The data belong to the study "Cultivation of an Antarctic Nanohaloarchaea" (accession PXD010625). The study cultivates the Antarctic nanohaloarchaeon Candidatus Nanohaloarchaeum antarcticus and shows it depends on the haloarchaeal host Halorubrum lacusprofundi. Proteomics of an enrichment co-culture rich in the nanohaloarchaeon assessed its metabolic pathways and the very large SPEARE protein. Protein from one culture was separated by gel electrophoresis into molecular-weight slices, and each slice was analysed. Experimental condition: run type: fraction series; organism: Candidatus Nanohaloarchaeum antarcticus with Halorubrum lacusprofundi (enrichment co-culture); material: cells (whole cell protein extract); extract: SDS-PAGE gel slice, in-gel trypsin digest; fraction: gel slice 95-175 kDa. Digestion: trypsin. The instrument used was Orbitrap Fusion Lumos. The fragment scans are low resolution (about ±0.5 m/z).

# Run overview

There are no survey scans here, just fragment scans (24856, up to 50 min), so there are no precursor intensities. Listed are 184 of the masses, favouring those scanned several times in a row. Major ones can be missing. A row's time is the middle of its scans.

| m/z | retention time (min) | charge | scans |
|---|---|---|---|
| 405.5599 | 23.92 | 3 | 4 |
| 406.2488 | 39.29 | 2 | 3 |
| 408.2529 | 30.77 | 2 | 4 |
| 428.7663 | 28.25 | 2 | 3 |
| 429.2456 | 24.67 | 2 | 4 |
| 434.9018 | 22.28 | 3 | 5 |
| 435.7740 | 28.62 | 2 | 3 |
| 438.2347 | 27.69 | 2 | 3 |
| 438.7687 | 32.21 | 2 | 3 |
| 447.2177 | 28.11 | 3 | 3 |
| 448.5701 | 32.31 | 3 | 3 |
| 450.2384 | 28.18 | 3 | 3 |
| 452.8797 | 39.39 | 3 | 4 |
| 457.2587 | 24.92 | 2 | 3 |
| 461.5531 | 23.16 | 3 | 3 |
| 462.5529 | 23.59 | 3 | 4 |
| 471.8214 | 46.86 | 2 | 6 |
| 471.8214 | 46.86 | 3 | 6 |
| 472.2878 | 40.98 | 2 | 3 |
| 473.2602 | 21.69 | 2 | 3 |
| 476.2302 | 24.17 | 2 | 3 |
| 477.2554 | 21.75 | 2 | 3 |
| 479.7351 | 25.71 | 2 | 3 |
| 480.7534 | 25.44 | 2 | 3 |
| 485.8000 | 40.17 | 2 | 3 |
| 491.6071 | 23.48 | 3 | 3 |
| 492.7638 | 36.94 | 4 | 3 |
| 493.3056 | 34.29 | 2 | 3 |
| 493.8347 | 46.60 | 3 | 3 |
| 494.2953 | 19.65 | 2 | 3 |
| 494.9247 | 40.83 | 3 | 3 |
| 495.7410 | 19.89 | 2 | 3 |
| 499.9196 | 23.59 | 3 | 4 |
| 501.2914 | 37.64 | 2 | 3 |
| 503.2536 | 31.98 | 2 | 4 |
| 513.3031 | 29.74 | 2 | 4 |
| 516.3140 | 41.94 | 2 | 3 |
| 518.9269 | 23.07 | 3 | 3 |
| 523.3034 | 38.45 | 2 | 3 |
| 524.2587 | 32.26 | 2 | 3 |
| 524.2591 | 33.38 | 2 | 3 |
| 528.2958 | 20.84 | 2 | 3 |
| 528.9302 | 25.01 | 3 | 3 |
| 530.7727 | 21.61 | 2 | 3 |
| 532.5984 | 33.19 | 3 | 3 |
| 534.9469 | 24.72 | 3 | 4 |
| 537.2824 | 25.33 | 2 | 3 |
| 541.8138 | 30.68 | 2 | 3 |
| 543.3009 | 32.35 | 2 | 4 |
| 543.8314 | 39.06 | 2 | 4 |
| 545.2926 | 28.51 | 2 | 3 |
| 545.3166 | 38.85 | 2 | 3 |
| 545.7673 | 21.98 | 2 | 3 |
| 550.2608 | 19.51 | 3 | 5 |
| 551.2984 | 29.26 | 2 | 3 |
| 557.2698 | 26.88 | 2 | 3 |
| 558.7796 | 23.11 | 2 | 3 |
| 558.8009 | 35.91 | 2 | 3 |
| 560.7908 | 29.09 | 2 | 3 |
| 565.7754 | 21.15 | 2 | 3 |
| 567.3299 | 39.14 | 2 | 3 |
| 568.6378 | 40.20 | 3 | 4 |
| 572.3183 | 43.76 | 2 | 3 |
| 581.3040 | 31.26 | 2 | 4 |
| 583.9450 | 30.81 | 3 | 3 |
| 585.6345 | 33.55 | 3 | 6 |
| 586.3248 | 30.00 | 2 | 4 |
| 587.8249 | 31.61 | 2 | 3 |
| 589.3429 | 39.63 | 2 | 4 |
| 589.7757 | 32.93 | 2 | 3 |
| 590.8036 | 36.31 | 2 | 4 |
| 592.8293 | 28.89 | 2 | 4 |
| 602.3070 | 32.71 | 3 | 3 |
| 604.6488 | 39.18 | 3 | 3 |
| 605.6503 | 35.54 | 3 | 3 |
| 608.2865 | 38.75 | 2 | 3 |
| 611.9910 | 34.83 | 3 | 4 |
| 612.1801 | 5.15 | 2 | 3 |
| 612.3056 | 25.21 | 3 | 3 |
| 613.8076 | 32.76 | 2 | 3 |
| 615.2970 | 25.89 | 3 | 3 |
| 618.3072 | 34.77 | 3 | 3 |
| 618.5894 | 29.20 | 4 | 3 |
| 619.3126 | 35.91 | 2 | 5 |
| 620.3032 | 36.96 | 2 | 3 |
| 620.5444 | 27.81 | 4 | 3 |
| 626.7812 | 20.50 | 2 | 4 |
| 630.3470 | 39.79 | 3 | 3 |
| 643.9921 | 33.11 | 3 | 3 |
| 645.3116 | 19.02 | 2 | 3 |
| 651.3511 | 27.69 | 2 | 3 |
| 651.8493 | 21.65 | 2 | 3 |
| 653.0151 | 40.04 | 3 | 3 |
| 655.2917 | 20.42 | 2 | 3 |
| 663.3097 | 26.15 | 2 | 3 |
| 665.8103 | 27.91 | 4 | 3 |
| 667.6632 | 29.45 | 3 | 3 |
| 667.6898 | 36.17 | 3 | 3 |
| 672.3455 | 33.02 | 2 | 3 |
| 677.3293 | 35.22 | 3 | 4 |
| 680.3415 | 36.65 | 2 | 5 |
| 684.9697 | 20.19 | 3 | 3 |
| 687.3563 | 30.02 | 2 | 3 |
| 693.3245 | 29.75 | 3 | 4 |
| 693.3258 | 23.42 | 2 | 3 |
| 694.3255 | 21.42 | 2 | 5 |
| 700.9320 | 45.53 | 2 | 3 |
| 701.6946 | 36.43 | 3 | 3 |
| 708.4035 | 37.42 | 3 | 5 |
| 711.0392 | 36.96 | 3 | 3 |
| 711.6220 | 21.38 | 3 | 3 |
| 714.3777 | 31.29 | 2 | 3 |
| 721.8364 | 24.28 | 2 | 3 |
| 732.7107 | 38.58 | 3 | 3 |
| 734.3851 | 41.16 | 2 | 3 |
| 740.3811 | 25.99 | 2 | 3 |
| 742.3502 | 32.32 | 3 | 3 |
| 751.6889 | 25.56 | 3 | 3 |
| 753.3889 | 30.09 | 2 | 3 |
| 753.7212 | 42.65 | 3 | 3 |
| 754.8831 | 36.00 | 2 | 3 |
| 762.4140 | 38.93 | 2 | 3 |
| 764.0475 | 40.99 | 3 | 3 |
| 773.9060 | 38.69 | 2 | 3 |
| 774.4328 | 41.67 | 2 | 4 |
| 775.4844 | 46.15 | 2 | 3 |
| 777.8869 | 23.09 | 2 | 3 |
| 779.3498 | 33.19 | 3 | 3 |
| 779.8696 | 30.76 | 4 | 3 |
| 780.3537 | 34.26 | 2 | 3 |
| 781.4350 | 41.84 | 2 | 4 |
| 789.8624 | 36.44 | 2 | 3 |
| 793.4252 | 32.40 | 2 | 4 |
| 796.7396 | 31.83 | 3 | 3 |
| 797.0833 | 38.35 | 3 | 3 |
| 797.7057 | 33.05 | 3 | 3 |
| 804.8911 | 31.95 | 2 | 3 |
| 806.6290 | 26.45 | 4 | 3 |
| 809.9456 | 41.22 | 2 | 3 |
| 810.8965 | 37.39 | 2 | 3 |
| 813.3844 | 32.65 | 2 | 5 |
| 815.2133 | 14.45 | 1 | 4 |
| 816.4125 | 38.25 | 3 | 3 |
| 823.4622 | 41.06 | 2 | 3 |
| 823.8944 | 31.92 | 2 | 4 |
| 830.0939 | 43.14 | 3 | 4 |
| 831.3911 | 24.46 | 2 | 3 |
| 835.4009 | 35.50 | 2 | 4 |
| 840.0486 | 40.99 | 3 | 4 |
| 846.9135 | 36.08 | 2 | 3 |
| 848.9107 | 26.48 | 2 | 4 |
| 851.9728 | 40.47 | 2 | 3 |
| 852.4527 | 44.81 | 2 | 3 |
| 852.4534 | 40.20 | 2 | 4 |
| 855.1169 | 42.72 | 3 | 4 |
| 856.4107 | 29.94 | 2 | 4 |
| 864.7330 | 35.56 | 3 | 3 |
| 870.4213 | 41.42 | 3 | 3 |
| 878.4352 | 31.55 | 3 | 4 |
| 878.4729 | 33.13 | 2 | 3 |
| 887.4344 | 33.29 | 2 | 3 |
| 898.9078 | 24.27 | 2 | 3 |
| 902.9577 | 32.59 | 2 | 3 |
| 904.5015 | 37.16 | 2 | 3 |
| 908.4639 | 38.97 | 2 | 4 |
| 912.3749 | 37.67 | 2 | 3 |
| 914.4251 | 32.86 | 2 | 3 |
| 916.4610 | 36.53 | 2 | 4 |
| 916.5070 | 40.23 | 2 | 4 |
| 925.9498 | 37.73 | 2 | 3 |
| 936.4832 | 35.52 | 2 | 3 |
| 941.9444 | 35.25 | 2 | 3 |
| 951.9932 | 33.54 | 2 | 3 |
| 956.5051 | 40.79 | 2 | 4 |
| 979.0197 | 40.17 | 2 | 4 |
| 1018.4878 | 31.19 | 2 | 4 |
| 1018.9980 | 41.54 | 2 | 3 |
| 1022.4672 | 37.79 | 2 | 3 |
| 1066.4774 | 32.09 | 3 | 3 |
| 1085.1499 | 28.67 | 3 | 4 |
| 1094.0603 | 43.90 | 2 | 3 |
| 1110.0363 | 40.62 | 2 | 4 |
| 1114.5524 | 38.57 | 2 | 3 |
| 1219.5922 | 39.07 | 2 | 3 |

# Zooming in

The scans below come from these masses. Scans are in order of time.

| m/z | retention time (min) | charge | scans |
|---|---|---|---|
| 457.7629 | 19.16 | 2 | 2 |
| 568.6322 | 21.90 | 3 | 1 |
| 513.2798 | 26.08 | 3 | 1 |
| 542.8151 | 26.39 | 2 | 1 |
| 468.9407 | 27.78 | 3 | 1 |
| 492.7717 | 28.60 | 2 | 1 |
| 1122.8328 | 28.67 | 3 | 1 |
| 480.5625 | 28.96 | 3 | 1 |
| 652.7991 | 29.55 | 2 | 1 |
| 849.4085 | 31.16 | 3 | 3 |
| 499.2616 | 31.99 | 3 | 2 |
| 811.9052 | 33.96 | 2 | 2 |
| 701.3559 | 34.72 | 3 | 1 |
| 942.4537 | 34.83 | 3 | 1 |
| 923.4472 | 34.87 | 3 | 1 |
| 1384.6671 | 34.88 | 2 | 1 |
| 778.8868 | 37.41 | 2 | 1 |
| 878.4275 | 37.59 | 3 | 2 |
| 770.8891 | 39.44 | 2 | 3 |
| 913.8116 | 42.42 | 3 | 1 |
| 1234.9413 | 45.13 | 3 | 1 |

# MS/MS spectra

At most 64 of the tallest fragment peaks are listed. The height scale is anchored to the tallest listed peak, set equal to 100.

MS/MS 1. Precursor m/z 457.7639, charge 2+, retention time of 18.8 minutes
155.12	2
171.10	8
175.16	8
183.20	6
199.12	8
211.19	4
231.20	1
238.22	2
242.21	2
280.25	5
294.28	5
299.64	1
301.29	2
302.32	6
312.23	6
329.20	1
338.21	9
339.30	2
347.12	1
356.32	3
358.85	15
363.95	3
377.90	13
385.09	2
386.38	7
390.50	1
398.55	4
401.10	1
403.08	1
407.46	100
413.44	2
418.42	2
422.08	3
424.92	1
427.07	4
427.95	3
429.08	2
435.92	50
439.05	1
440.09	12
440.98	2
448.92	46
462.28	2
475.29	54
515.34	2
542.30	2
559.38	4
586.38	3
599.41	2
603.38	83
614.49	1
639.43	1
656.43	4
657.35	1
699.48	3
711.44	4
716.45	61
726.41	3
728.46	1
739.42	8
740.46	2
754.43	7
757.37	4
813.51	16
What it could be:
1. TPIKHYR (confident)
Assignments:
* 407.46 = y6^2
* 603.38 = y4
* 716.45 = y5
* 475.29 = y3
* 448.92 = p-18^2
* 813.51 = y6
* 358.85 = y5^2
* 338.21 = y2
* 199.12 = b2
* 171.10 = a2
* 175.16 = y1
* 302.32 = y4^2
* 312.23 = b3
* 294.28 = b3-18
* 559.38 = b5-18
* 586.38 = y4-17
* 699.48 = y5-17

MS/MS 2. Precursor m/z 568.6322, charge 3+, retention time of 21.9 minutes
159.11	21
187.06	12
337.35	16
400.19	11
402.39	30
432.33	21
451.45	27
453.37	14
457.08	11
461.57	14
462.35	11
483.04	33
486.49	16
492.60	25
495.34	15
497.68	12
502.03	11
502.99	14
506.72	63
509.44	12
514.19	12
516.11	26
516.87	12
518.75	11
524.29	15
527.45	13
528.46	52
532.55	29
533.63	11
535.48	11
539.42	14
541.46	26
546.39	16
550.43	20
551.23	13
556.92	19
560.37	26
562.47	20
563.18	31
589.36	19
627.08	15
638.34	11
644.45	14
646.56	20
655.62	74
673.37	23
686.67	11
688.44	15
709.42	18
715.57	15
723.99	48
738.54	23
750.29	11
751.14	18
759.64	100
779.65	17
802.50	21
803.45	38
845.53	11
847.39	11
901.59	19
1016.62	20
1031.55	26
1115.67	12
What it could be:
1. SVAHGHVDVELKGNNK (confident)
Assignments:
* 759.64 = y14^2
* 655.62 = y12^2
* 506.72 = y14^3
* 723.99 = y13^2
* 803.45 = b8
* 483.04 = y13^3
* 402.39 = b8^2
* 451.45 = y8^2
* 1031.55 = b10
* 560.37 = y5
* 673.37 = y6
* 432.33 = y4
* 159.11 = a2
* 802.50 = y7
* 1016.62 = y9
* 901.59 = y8
* 589.36 = b6
* 779.65 = b15^2
* 337.35 = y6^2
* 627.08 = y11^2
* 688.44 = b7
* 1115.67 = y10

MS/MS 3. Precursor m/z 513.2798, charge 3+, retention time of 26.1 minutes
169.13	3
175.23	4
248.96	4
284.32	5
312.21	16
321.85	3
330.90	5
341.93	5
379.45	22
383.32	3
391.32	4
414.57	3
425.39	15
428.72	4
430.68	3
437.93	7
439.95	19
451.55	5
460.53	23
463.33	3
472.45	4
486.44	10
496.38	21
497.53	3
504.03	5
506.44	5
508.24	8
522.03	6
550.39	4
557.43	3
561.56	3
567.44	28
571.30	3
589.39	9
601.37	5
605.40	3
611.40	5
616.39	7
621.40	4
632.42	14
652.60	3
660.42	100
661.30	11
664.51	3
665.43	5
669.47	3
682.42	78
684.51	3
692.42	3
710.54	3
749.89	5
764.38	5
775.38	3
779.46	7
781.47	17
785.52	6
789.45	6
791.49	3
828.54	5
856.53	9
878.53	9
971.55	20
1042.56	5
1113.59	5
What it could be:
1. AYRPTAPVDAALHR (confident)
Assignments:
* 660.42 = b6
* 682.42 = y6
* 567.44 = y5
* 379.45 = b7^2
* 496.38 = y4
* 971.55 = b9
* 439.95 = y8^2
* 781.47 = y7
* 312.21 = y2
* 425.39 = y3
* 632.42 = a6
* 661.30 = b6 iso1
* 486.44 = b9^2
* 878.53 = y8
* 856.53 = b8
* 589.39 = b5
* 1113.59 = b11
* 665.43 = y6-17
* 1042.56 = b10
* 175.23 = y1
* 550.39 = y5-17
* 652.60 = y12^2
* 557.43 = b11^2
* 497.53 = y4 iso1

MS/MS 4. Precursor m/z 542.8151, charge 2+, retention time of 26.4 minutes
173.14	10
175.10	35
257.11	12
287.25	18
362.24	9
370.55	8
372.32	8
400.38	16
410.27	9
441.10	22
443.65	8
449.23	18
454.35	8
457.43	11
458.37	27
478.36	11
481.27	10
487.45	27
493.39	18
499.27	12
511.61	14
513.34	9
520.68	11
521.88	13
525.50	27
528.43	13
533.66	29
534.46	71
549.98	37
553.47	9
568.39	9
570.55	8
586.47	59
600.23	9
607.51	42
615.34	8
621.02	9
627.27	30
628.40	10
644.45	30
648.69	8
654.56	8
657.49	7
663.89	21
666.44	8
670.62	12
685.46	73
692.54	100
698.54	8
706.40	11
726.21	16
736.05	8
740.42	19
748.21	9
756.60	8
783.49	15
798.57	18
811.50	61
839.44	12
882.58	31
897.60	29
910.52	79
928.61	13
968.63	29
What it could be:
1. LQSRTVAPGR (doubtful)
2. SRTNAPALVR (doubtful)
Assignments for the first candidate:
* 910.52 = b9
* 685.46 = b6
* 586.47 = b5
* 175.10 = y1
* 400.38 = y4
* 499.27 = y5
* 457.43 = a4
* 568.39 = b5-18
* 600.23 = y6
* 756.60 = y7 or b7
* 657.49 = a6

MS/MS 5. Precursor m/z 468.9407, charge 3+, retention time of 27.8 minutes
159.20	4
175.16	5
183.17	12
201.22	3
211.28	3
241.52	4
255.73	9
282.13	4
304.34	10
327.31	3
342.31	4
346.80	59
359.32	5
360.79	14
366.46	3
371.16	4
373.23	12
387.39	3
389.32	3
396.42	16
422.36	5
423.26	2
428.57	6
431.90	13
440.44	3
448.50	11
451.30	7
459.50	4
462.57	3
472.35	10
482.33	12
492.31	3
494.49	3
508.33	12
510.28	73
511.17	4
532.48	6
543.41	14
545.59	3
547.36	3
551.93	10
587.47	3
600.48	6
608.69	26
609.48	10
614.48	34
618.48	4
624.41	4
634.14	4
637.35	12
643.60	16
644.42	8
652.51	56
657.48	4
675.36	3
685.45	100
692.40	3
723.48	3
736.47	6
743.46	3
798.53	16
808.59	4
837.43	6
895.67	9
What it could be:
1. RSEHPIAAAILAR (confident)
Assignments:
* 685.45 = y7
* 510.28 = b4
* 614.48 = y6
* 798.53 = y8
* 396.42 = b7^2
* 360.79 = b6^2
* 543.41 = y5
* 431.90 = b8^2
* 482.33 = a4
* 373.23 = b3
* 448.50 = y9^2
* 304.34 = b5^2
* 472.35 = y4
* 895.67 = y9
* 255.73 = b4^2
* 359.32 = y3
* 175.16 = y1
* 511.17 = b4 iso1
* 492.31 = b4-18

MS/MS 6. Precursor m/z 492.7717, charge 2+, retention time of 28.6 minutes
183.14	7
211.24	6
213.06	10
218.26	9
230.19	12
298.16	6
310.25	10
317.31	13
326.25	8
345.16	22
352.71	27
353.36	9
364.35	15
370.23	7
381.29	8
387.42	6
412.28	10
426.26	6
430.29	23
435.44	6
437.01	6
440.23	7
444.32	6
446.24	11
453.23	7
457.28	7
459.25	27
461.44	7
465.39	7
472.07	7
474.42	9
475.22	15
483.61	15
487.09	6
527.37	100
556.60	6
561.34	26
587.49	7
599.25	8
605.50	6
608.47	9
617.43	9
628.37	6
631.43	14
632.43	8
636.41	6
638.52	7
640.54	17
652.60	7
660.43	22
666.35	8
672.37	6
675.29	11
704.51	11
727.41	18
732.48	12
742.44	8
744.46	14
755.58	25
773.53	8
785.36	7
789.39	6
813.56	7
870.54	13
What it could be:
1. GGDDIPIVAK (confident)
Assignments:
* 527.37 = y5
* 755.58 = y7
* 430.29 = y4
* 345.16 = b4
* 640.54 = y6
* 317.31 = y3
* 870.54 = y8
* 230.19 = b3
* 412.28 = y4-18
* 218.26 = y2
* 440.23 = b5-18

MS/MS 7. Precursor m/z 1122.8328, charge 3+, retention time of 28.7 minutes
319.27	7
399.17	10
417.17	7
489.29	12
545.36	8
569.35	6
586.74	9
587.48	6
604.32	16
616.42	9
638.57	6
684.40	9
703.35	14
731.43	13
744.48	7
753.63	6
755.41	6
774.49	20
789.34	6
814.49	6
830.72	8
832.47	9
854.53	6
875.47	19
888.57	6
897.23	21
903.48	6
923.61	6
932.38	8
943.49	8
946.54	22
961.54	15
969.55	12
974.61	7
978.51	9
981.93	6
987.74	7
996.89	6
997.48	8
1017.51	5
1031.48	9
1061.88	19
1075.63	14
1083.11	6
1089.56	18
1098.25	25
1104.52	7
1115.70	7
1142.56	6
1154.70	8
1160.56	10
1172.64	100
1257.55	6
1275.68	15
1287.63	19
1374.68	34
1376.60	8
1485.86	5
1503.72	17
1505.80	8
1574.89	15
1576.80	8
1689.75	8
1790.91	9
What it could be:
1. ADTEKADTEKADTEATDAESDPEATAVDAVDGK (confident)
Assignments:
* 1172.64 = y12
* 1374.68 = y14
* 1098.25 = b21^2
* 946.54 = y10
* 897.23 = b17^2
* 774.49 = y8
* 875.47 = y9
* 1287.63 = y13
* 1089.56 = b10
* 1503.72 = y15
* 604.32 = y6
* 1275.68 = b12
* 1574.89 = y16
* 961.54 = b9
* 1075.63 = y11
* 703.35 = y7 or a7
* 731.43 = b7
* 489.29 = y5
* 1160.56 = b11
* 399.17 = b4-18
* 1790.91 = y18
* 1031.48 = b20-18^2
* 616.42 = b6
* 832.47 = b8
* 545.36 = b5
* 932.38 = b18^2
* 1689.75 = y17
* 1154.70 = y12-18
* 943.49 = b9-18
* 1376.60 = b13
* 1576.80 = b15
* 1505.80 = b14
* 417.17 = b4
* 319.27 = y3
* 996.89 = b19^2
* 1257.55 = b12-18
* 1142.56 = b11-18
* 814.49 = b8-18
* 638.57 = b12^2
* 753.63 = b14^2
* 1485.86 = y15-18

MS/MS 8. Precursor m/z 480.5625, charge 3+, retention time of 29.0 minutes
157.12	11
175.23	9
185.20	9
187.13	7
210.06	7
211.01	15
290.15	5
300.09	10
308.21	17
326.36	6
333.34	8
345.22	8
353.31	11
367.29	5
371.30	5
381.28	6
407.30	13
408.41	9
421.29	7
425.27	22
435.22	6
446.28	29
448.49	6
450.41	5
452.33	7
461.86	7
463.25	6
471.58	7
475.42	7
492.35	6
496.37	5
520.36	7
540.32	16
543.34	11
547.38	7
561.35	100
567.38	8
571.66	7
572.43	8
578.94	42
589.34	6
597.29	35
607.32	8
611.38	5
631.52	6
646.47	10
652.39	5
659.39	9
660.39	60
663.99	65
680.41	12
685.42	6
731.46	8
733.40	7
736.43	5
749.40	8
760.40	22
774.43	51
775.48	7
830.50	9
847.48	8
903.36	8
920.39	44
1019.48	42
What it could be:
1. IGLHVC(+57.02)YGDYSR (confident)
Assignments:
* 663.99 = y11^2
* 920.39 = y7
* 578.94 = y9^2
* 1019.48 = y8
* 597.29 = y5
* 760.40 = y6
* 425.27 = y3
* 540.32 = y4
* 407.30 = y3-18
* 680.41 = b6
* 157.12 = y1-18
* 175.23 = y1
* 903.36 = y7-17
* 421.29 = b4
* 520.36 = b5
* 492.35 = a5

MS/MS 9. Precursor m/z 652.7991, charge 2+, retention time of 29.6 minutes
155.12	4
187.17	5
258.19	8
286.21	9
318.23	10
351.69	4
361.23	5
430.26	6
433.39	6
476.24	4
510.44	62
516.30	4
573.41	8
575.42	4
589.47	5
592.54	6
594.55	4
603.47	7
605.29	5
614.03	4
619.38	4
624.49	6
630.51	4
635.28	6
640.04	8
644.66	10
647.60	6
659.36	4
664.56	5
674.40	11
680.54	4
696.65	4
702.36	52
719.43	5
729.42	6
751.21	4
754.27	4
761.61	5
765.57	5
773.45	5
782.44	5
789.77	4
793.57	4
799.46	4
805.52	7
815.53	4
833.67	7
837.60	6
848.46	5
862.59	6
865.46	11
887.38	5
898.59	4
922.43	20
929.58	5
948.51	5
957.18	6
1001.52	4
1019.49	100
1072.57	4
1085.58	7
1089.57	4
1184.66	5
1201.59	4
What it could be:
1. VWPGYPEDEGR (confident)
Assignments:
* 1019.49 = y9
* 510.44 = y9^2
* 702.36 = y6
* 922.43 = y8
* 865.46 = y7
* 644.66 = p-17^2
* 286.21 = b2
* 258.19 = a2
* 605.29 = y5
* 361.23 = y3
* 848.46 = y7-17
* 351.69 = y6^2
* 1001.52 = y9-18
* 476.24 = y4

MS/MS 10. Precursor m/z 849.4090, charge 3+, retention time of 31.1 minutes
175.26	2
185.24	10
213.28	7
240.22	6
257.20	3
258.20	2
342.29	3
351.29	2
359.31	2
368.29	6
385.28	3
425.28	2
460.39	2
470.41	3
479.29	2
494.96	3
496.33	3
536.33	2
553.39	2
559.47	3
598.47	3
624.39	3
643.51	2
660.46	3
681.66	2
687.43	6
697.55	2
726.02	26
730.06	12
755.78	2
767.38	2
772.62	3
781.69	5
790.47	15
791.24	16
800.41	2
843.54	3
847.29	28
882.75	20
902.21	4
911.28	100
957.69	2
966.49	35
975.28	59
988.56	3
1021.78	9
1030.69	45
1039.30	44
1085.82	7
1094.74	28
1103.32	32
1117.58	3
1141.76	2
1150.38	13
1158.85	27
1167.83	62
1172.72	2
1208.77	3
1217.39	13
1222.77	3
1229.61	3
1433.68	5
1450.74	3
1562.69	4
What it could be:
1. IVEQQQGAIEGFEEQAEAERER (confident)
Assignments:
* 911.28 = y16^2
* 1167.83 = y20^2
* 975.28 = y17^2
* 1039.30 = y18^2
* 1103.32 = y19^2
* 847.29 = y14^2
* 1158.85 = y20-18^2 or y20-17^2
* 726.02 = y12^2
* 882.75 = y15^2
* 790.47 = y13^2
* 1217.39 = y21^2
* 730.06 = y19-18^3 or y19-17^3
* 185.24 = a2
* 213.28 = b2
* 1433.68 = y12-17
* 1562.69 = y13-17
* 660.46 = y5
* 1450.74 = y12
* 342.29 = b3
* 1229.61 = y10-17
* 470.41 = b4
* 598.47 = b5
* 988.56 = y8
* 1117.58 = y9
* 494.96 = y8^2
* 460.39 = y3
* 697.55 = y11^2
* 175.26 = y1

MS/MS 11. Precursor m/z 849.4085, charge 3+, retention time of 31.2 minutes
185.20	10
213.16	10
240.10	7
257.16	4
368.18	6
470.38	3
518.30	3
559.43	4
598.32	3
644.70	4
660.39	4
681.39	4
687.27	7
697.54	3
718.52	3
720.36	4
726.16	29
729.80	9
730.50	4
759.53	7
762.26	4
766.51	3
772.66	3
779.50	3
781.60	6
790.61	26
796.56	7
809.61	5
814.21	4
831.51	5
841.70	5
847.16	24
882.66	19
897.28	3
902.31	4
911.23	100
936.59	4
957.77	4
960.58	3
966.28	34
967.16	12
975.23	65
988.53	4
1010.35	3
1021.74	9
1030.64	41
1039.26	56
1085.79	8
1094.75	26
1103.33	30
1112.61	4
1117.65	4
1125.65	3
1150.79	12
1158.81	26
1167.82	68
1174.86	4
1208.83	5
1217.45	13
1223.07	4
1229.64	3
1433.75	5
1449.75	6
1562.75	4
The same precursor as scan 10 and at about the same time. Shared peaks include that scan's y14^2, y15^2, y16^2, y17^2, y18^2, y19^2, y20^2 and y21^2.
What it could be:
1. IVEQQQGAIEGFEEQAEAERER (confident)
Assignments:
* 911.23 = y16^2
* 1167.82 = y20^2
* 975.23 = y17^2
* 1039.26 = y18^2
* 966.28 = y17-17^2 or y17-18^2
* 1103.33 = y19^2
* 726.16 = b6
* 790.61 = y13^2
* 1158.81 = y20-17^2 or y20-18^2
* 847.16 = y14^2
* 882.66 = y15^2
* 1217.45 = y21^2
* 185.20 = a2
* 213.16 = b2
* 598.32 = b5

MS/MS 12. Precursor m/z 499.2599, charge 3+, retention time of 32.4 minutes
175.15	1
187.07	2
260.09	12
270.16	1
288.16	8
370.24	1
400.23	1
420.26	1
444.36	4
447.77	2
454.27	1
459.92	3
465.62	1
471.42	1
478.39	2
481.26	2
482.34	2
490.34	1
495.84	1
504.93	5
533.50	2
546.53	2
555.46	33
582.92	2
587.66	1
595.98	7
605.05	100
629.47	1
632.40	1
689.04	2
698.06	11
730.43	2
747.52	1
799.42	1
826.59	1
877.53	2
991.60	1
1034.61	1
What it could be:
1. TWVTNFTSDRLR (confident)
Assignments:
* 605.05 = y10^2 or b10^2
* 555.46 = y9^2
* 260.09 = a2
* 698.06 = y11^2
* 288.16 = y2 or b2
* 504.93 = y8^2
* 444.36 = y3
* 447.77 = y7^2
* 730.43 = y6-17

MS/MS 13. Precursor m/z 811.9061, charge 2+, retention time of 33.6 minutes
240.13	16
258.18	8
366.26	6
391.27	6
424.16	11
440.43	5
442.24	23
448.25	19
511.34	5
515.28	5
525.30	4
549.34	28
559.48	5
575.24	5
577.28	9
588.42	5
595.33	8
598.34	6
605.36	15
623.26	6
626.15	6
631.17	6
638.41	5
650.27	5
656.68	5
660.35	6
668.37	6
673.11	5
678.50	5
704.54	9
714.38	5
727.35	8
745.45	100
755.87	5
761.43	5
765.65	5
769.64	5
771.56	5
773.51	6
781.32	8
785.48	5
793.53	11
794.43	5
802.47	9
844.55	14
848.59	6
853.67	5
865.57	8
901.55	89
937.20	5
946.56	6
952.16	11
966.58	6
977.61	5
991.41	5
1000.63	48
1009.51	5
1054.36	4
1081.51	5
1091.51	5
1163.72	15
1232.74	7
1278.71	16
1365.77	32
What it could be:
1. EQSDYVGVPVTGPFK (confident)
Assignments:
* 745.45 = y7
* 901.55 = y9
* 1000.63 = y10
* 1365.77 = y13
* 549.34 = y5
* 442.24 = b4-18
* 448.25 = y4
* 1278.71 = y12
* 240.13 = b2-18
* 1163.72 = y11
* 605.36 = b5-18
* 844.55 = y8
* 595.33 = a5
* 258.18 = b2
* 1232.74 = b12
* 623.26 = b5
* 391.27 = y3
* 761.43 = b7-18

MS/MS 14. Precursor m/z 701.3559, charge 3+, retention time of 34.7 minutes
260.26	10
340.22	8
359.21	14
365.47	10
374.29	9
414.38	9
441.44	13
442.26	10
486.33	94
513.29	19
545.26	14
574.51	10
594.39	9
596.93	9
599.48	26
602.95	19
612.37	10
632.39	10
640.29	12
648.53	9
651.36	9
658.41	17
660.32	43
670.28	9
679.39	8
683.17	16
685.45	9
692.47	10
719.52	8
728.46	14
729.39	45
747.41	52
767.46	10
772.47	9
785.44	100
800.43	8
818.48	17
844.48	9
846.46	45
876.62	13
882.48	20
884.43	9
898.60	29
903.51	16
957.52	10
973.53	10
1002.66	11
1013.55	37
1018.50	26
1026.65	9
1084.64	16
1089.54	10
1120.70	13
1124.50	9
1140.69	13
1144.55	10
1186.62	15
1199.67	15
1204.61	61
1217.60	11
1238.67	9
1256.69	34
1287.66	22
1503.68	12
What it could be:
1. NRGNAFSVGDADLGEIPELK (confident)
Assignments:
* 785.44 = y7
* 486.33 = y4
* 1204.61 = b12
* 747.41 = b7
* 729.39 = b7-18
* 846.46 = b8
* 660.32 = b6
* 1013.55 = y9
* 1256.69 = y12
* 898.60 = y8
* 599.48 = y5
* 1018.50 = b10
* 513.29 = b5
* 602.95 = b12^2
* 818.48 = a8
* 903.51 = b9
* 1084.64 = y10
* 1199.67 = y11
* 728.46 = y6
* 545.26 = b11^2
* 1503.68 = b15
* 1089.54 = b11
* 632.39 = a6
* 260.26 = y2
* 767.46 = y7-18
* 1238.67 = y12-18
* 374.29 = b7^2

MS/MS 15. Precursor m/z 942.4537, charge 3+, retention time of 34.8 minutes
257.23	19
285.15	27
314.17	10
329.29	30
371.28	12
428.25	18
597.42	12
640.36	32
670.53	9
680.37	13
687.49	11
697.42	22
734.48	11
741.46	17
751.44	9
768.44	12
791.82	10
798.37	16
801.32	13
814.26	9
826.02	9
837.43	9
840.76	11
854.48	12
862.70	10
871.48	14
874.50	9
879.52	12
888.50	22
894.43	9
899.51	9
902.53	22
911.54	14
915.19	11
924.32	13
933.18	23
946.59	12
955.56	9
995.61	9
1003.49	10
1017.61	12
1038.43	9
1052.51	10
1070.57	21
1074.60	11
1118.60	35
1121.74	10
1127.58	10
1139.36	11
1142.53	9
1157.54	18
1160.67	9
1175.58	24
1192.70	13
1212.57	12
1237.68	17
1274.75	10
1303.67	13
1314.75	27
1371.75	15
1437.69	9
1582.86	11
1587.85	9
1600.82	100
What it could be:
1. (+57.02)-VVDAPPDSEATVGTDPVTEFTPDVPGR (doubtful)
2. VVDAPPD(+57.02)SEATVGTDPVTEFTPDVPGR (doubtful)
3. VVD(+57.02)APPDSEATVGTDPVTEFTPDVPGR (doubtful)
Assignments for the first candidate:
* 1118.60 = y10
* 640.36 = y6
* 329.29 = y3
* 1314.75 = y12
* 888.50 = y8
* 428.25 = y4
* 741.46 = y7
* 871.48 = y8-17
* 1192.70 = y23^2
* 1017.61 = y9
* 371.28 = b3
* 854.48 = b17^2
* 751.44 = b7
* 894.43 = y17^2
* 1587.85 = y15
* 1038.43 = b10 or y20^2

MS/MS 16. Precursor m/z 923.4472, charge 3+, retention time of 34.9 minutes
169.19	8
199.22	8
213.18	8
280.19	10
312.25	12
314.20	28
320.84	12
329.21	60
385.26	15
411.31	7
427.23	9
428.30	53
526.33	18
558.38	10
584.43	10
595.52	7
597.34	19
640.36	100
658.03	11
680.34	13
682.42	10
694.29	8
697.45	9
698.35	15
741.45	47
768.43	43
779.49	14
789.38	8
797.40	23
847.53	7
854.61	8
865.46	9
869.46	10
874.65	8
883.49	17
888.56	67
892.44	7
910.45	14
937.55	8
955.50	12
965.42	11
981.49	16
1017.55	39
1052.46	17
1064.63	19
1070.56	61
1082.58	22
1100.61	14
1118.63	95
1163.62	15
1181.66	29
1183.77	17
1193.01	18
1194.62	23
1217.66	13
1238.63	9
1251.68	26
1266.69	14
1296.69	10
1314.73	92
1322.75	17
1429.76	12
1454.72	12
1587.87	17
What it could be:
1. VVDAPPDSEATVGTDPVTEFTPDVPGR (confident)
Assignments:
* 640.36 = y6
* 1118.63 = y10
* 1314.73 = y12
* 888.56 = y8
* 329.21 = y3
* 428.30 = y4
* 741.45 = y7
* 1017.55 = y9
* 1181.66 = b12
* 314.20 = b3
* 1082.58 = b11
* 1064.63 = b11-18
* 1193.01 = y23^2
* 526.33 = y5-17
* 1183.77 = y23-18^2
* 1587.87 = y15
* 981.49 = b10
* 1163.62 = b12-18
* 385.26 = b4
* 910.45 = b9
* 1100.61 = y10-18
* 1217.66 = y11
* 1454.72 = b15
* 312.25 = y3-17
* 320.84 = y6^2
* 1429.76 = y13
* 658.03 = y12^2
* 1296.69 = y12-18
* 1238.63 = b13
* 199.22 = b2
* 694.29 = b7
* 411.31 = y4-17
* 892.44 = b9-18

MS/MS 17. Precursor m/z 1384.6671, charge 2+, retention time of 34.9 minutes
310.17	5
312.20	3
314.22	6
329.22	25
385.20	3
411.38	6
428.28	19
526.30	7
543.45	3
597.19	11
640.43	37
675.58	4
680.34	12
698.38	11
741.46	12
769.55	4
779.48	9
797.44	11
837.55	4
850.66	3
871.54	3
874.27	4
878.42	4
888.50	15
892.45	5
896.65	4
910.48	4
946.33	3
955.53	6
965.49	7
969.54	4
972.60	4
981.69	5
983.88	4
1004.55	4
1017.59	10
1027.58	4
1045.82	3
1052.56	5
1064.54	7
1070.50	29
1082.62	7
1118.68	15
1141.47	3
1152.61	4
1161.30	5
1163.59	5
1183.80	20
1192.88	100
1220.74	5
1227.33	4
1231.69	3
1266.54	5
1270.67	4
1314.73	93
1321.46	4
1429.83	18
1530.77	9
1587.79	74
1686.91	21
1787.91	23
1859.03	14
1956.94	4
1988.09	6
The same neutral mass as scan 16, in a different charge state and at about the same time. Shared peaks include that scan's y7, y8, y9, y10, y12, y13, y15 and y23^2.
What it could be:
1. VVDAPPDSEATVGTDPVTEFTPDVPGR (confident)
Assignments:
* 1192.88 = y23^2
* 1314.73 = y12
* 1587.79 = y15
* 640.43 = y6
* 329.22 = y3
* 1787.91 = y17
* 1686.91 = y16
* 1183.80 = y23-18^2
* 428.28 = y4
* 1429.83 = y13
* 1118.68 = y10
* 888.50 = y8
* 1859.03 = y18
* 741.46 = y7
* 1017.59 = y9
* 1530.77 = y14
* 1064.54 = b11-18
* 526.30 = y5-17
* 1082.62 = b11
* 411.38 = y4-17
* 1988.09 = y19
* 314.22 = b3
* 1220.74 = b13-18
* 892.45 = b9-18
* 1163.59 = b12-18
* 981.69 = b10
* 910.48 = b9
* 871.54 = y8-17
* 312.20 = y3-17
* 543.45 = y5
* 385.20 = b4

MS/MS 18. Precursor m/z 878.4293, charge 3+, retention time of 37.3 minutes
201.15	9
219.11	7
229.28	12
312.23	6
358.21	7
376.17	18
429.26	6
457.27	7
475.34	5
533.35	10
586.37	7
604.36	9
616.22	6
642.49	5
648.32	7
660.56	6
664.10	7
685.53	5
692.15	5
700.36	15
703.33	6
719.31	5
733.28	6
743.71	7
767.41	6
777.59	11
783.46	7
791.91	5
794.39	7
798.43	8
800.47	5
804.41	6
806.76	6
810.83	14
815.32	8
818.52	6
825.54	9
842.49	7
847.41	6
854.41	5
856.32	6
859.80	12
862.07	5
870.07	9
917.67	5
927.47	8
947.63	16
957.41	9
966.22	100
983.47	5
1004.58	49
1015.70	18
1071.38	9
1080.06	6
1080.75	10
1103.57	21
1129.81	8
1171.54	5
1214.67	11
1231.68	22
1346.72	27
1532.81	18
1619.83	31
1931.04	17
What it could be:
1. EVFVEVPDVSWDQVGGLEDTKER (confident)
Assignments:
* 966.22 = y17^2
* 1004.58 = y9
* 1619.83 = y14
* 1346.72 = y12
* 1231.68 = y11
* 1103.57 = y10
* 376.17 = b3
* 1532.81 = y13
* 1015.70 = y18^2
* 1931.04 = y17
* 947.63 = y8
* 810.83 = y14^2
* 859.80 = y15^2
* 229.28 = b2
* 777.59 = y6
* 1214.67 = y11-17
* 533.35 = y4
* 201.15 = a2
* 604.36 = b5
* 957.41 = y17-17^2 or y17-18^2
* 1071.38 = y19-18^2 or y19-17^2
* 1129.81 = y20^2
* 358.21 = b3-18
* 648.32 = y5
* 586.37 = b5-18
* 457.27 = b4-18
* 703.33 = b6
* 1080.06 = y19^2
* 685.53 = b6-18
* 475.34 = b4
* 917.67 = y16^2
* 800.47 = b7

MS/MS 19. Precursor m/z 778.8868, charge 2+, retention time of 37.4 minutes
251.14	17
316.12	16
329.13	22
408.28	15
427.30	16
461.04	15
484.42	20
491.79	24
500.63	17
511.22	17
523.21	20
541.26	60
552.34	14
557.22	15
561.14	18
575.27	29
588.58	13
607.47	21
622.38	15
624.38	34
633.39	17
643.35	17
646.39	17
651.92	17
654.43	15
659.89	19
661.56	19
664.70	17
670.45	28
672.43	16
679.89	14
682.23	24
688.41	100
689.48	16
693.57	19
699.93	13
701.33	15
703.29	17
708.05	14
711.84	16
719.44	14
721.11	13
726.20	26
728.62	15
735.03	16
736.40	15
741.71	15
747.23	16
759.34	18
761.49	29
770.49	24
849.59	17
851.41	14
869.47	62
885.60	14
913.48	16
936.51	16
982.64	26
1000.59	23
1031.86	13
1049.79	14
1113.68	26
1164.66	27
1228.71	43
What it could be:
1. GM(+15.99)KLELPQSIDYF (confident)
Assignments:
* 688.41 = b6
* 869.47 = y7
* 1228.71 = b11
* 575.27 = b5
* 670.45 = b6-18
* 982.64 = y8 or b9-18
* 1113.68 = b10
* 1000.59 = b9
* 329.13 = y2
* 689.48 = b6 iso1
* 316.12 = b3-17
* 913.48 = b8
* 851.41 = y7-18

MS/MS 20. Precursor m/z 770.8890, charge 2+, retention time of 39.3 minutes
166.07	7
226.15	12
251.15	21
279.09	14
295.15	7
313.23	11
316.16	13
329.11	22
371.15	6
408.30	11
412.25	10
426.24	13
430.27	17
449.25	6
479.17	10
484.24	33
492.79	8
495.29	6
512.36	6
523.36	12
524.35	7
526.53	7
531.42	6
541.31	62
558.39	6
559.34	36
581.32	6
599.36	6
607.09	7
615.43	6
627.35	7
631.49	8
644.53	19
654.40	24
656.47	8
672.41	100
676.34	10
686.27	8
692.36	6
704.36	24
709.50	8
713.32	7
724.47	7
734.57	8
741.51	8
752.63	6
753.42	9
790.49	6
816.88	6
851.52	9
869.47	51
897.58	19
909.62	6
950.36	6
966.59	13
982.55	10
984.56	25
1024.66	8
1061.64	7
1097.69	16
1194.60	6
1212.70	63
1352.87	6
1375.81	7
Relative to scan 19, the neutral mass is about 16.00 Da lighter. Recurring here: scan 19's y2 and y7. Moved by the same mass: that scan's b5 to 559.34, b6 to 672.41, b8 to 897.58, b9 to 984.56, b10 to 1097.69.
What it could be:
1. GMKLELPQSIDYF (confident)
Assignments:
* 672.41 = b6
* 1212.70 = b11
* 541.31 = b5-18
* 869.47 = y7
* 559.34 = b5
* 984.56 = b9
* 654.40 = b6-18
* 329.11 = y2
* 897.58 = b8
* 430.27 = b4
* 1097.69 = b10
* 426.24 = y3-18
* 966.59 = b9-18
* 412.25 = b4-18
* 982.55 = y8
* 851.52 = y7-18
* 492.79 = b9^2
* 741.51 = a7
* 166.07 = y1
* 627.35 = y5-17
* 1375.81 = b12
* 449.25 = b8^2
* 531.42 = a5
* 1194.60 = b11-18
* 1352.87 = y11

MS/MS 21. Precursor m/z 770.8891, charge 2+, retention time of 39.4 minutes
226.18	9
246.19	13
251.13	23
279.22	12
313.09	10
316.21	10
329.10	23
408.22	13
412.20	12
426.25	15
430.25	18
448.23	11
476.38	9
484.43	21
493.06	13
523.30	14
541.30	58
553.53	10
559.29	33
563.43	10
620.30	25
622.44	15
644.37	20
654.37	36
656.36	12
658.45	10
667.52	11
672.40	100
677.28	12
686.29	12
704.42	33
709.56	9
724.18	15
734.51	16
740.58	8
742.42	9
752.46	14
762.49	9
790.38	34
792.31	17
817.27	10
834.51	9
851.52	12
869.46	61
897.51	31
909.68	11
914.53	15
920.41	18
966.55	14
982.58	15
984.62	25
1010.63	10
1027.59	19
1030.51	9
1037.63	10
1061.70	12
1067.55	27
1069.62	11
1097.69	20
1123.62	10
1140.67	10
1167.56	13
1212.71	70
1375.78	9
Same precursor as scan 20 and at about the same time. Shared peaks include that scan's b8, b9, b10, b11, b12, y2, y7 and y8.
What it could be:
1. GMKLELPQSIDYF (confident)
Assignments:
* 672.40 = b6
* 1212.71 = b11
* 869.46 = y7
* 541.30 = b5-18
* 654.37 = b6-18
* 559.29 = b5
* 897.51 = b8
* 984.62 = b9
* 329.10 = y2
* 1097.69 = b10
* 644.37 = y5
* 430.25 = b4
* 426.25 = y3-18
* 982.58 = y8
* 966.55 = b9-18
* 752.46 = b7-17
* 412.20 = b4-18
* 1069.62 = a10
* 742.42 = y12^2
* 1375.78 = b12

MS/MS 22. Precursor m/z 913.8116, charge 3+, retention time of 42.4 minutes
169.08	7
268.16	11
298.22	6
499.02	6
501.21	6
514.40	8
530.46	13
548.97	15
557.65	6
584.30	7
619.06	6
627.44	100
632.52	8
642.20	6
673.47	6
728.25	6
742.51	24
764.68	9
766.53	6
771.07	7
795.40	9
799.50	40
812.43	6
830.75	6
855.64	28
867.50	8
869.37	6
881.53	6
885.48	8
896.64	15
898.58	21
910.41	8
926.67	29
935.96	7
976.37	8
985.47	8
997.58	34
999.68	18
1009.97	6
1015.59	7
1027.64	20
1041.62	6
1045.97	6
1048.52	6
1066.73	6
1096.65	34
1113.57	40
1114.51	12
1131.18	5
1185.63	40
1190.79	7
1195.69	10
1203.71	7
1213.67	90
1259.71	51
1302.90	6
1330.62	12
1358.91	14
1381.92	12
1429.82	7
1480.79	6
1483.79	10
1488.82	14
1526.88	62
What it could be:
1. ADEREVVVESVPAVFDAALDPELLR (confident)
Assignments:
* 627.44 = y5
* 1213.67 = b11
* 1526.88 = y14
* 1259.71 = y11
* 799.50 = b7
* 997.58 = y9
* 1096.65 = b10-18 or b21-18^2
* 926.67 = y8
* 855.64 = y7
* 742.51 = y6
* 898.58 = b8
* 1027.64 = b9
* 999.68 = b19^2
* 548.97 = b10-18^2
* 1358.91 = y12
* 530.46 = y4
* 1381.92 = b13
* 1195.69 = b11-18
* 514.40 = b9^2
* 1429.82 = y13
* 584.30 = b5-17
* 1203.71 = y22-18^2
* 169.08 = b2-18
* 1480.79 = b14
* 881.53 = b8-17
* 298.22 = b3-18

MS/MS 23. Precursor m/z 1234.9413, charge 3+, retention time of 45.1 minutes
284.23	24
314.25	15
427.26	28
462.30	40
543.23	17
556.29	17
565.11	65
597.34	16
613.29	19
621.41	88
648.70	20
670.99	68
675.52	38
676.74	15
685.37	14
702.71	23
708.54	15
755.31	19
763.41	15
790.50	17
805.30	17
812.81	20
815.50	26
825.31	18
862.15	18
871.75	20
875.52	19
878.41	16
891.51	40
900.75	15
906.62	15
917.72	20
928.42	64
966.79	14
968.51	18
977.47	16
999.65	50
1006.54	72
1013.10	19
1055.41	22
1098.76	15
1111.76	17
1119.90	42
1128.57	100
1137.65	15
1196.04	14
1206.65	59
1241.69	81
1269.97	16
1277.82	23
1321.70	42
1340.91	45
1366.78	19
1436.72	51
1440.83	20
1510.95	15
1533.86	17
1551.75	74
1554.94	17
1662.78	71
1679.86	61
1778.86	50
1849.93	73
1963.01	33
What it could be:
1. GAENSKDLLAELVVDSVLAVQDDDSIDTDNVSVEK (confident)
Assignments:
* 1128.57 = b11
* 621.41 = b12^2
* 1241.69 = b12
* 1551.75 = y14
* 1849.93 = y17
* 1006.54 = y9
* 1662.78 = y15-17
* 670.99 = b13^2
* 565.11 = b11^2
* 928.42 = b9
* 1679.86 = y15
* 1206.65 = y11
* 1436.72 = y13
* 1778.86 = y16
* 999.65 = b10
* 1340.91 = b13 or b26-17^2
* 1321.70 = y12
* 891.51 = y8
* 462.30 = y4
* 675.52 = y6
* 1963.01 = y18
* 815.50 = b8
* 862.15 = b17-18^2
* 790.50 = y7
* 1554.94 = b15
* 685.37 = b7-17

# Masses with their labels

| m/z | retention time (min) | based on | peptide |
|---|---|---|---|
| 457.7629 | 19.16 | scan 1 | TPIKHYR |
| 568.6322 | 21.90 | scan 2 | SVAHGHVDVELKGNNK |
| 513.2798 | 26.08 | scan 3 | AYRPTAPVDAALHR |
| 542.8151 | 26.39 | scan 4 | LQSRTVAPGR (only a guess) |
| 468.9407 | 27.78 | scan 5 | RSEHPIAAAILAR |
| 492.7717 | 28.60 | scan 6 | GGDDIPIVAK |
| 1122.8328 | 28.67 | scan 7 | ADTEKADTEKADTEATDAESDPEATAVDAVDGK |
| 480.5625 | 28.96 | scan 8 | IGLHVC(+57.02)YGDYSR |
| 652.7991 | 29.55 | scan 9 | VWPGYPEDEGR |
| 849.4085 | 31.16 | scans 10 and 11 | IVEQQQGAIEGFEEQAEAERER |
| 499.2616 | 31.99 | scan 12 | TWVTNFTSDRLR |
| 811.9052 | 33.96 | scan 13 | EQSDYVGVPVTGPFK |
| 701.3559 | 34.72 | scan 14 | NRGNAFSVGDADLGEIPELK |
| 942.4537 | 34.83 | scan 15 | (+57.02)-VVDAPPDSEATVGTDPVTEFTPDVPGR (only a guess) |
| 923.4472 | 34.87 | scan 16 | VVDAPPDSEATVGTDPVTEFTPDVPGR |
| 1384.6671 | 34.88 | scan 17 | VVDAPPDSEATVGTDPVTEFTPDVPGR |
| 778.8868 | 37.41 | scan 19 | GM(+15.99)KLELPQSIDYF |
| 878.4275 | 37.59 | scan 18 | EVFVEVPDVSWDQVGGLEDTKER |
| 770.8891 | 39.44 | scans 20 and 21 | GMKLELPQSIDYF |
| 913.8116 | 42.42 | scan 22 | ADEREVVVESVPAVFDAALDPELLR |
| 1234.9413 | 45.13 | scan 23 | GAENSKDLLAELVVDSVLAVQDDDSIDTDNVSVEK |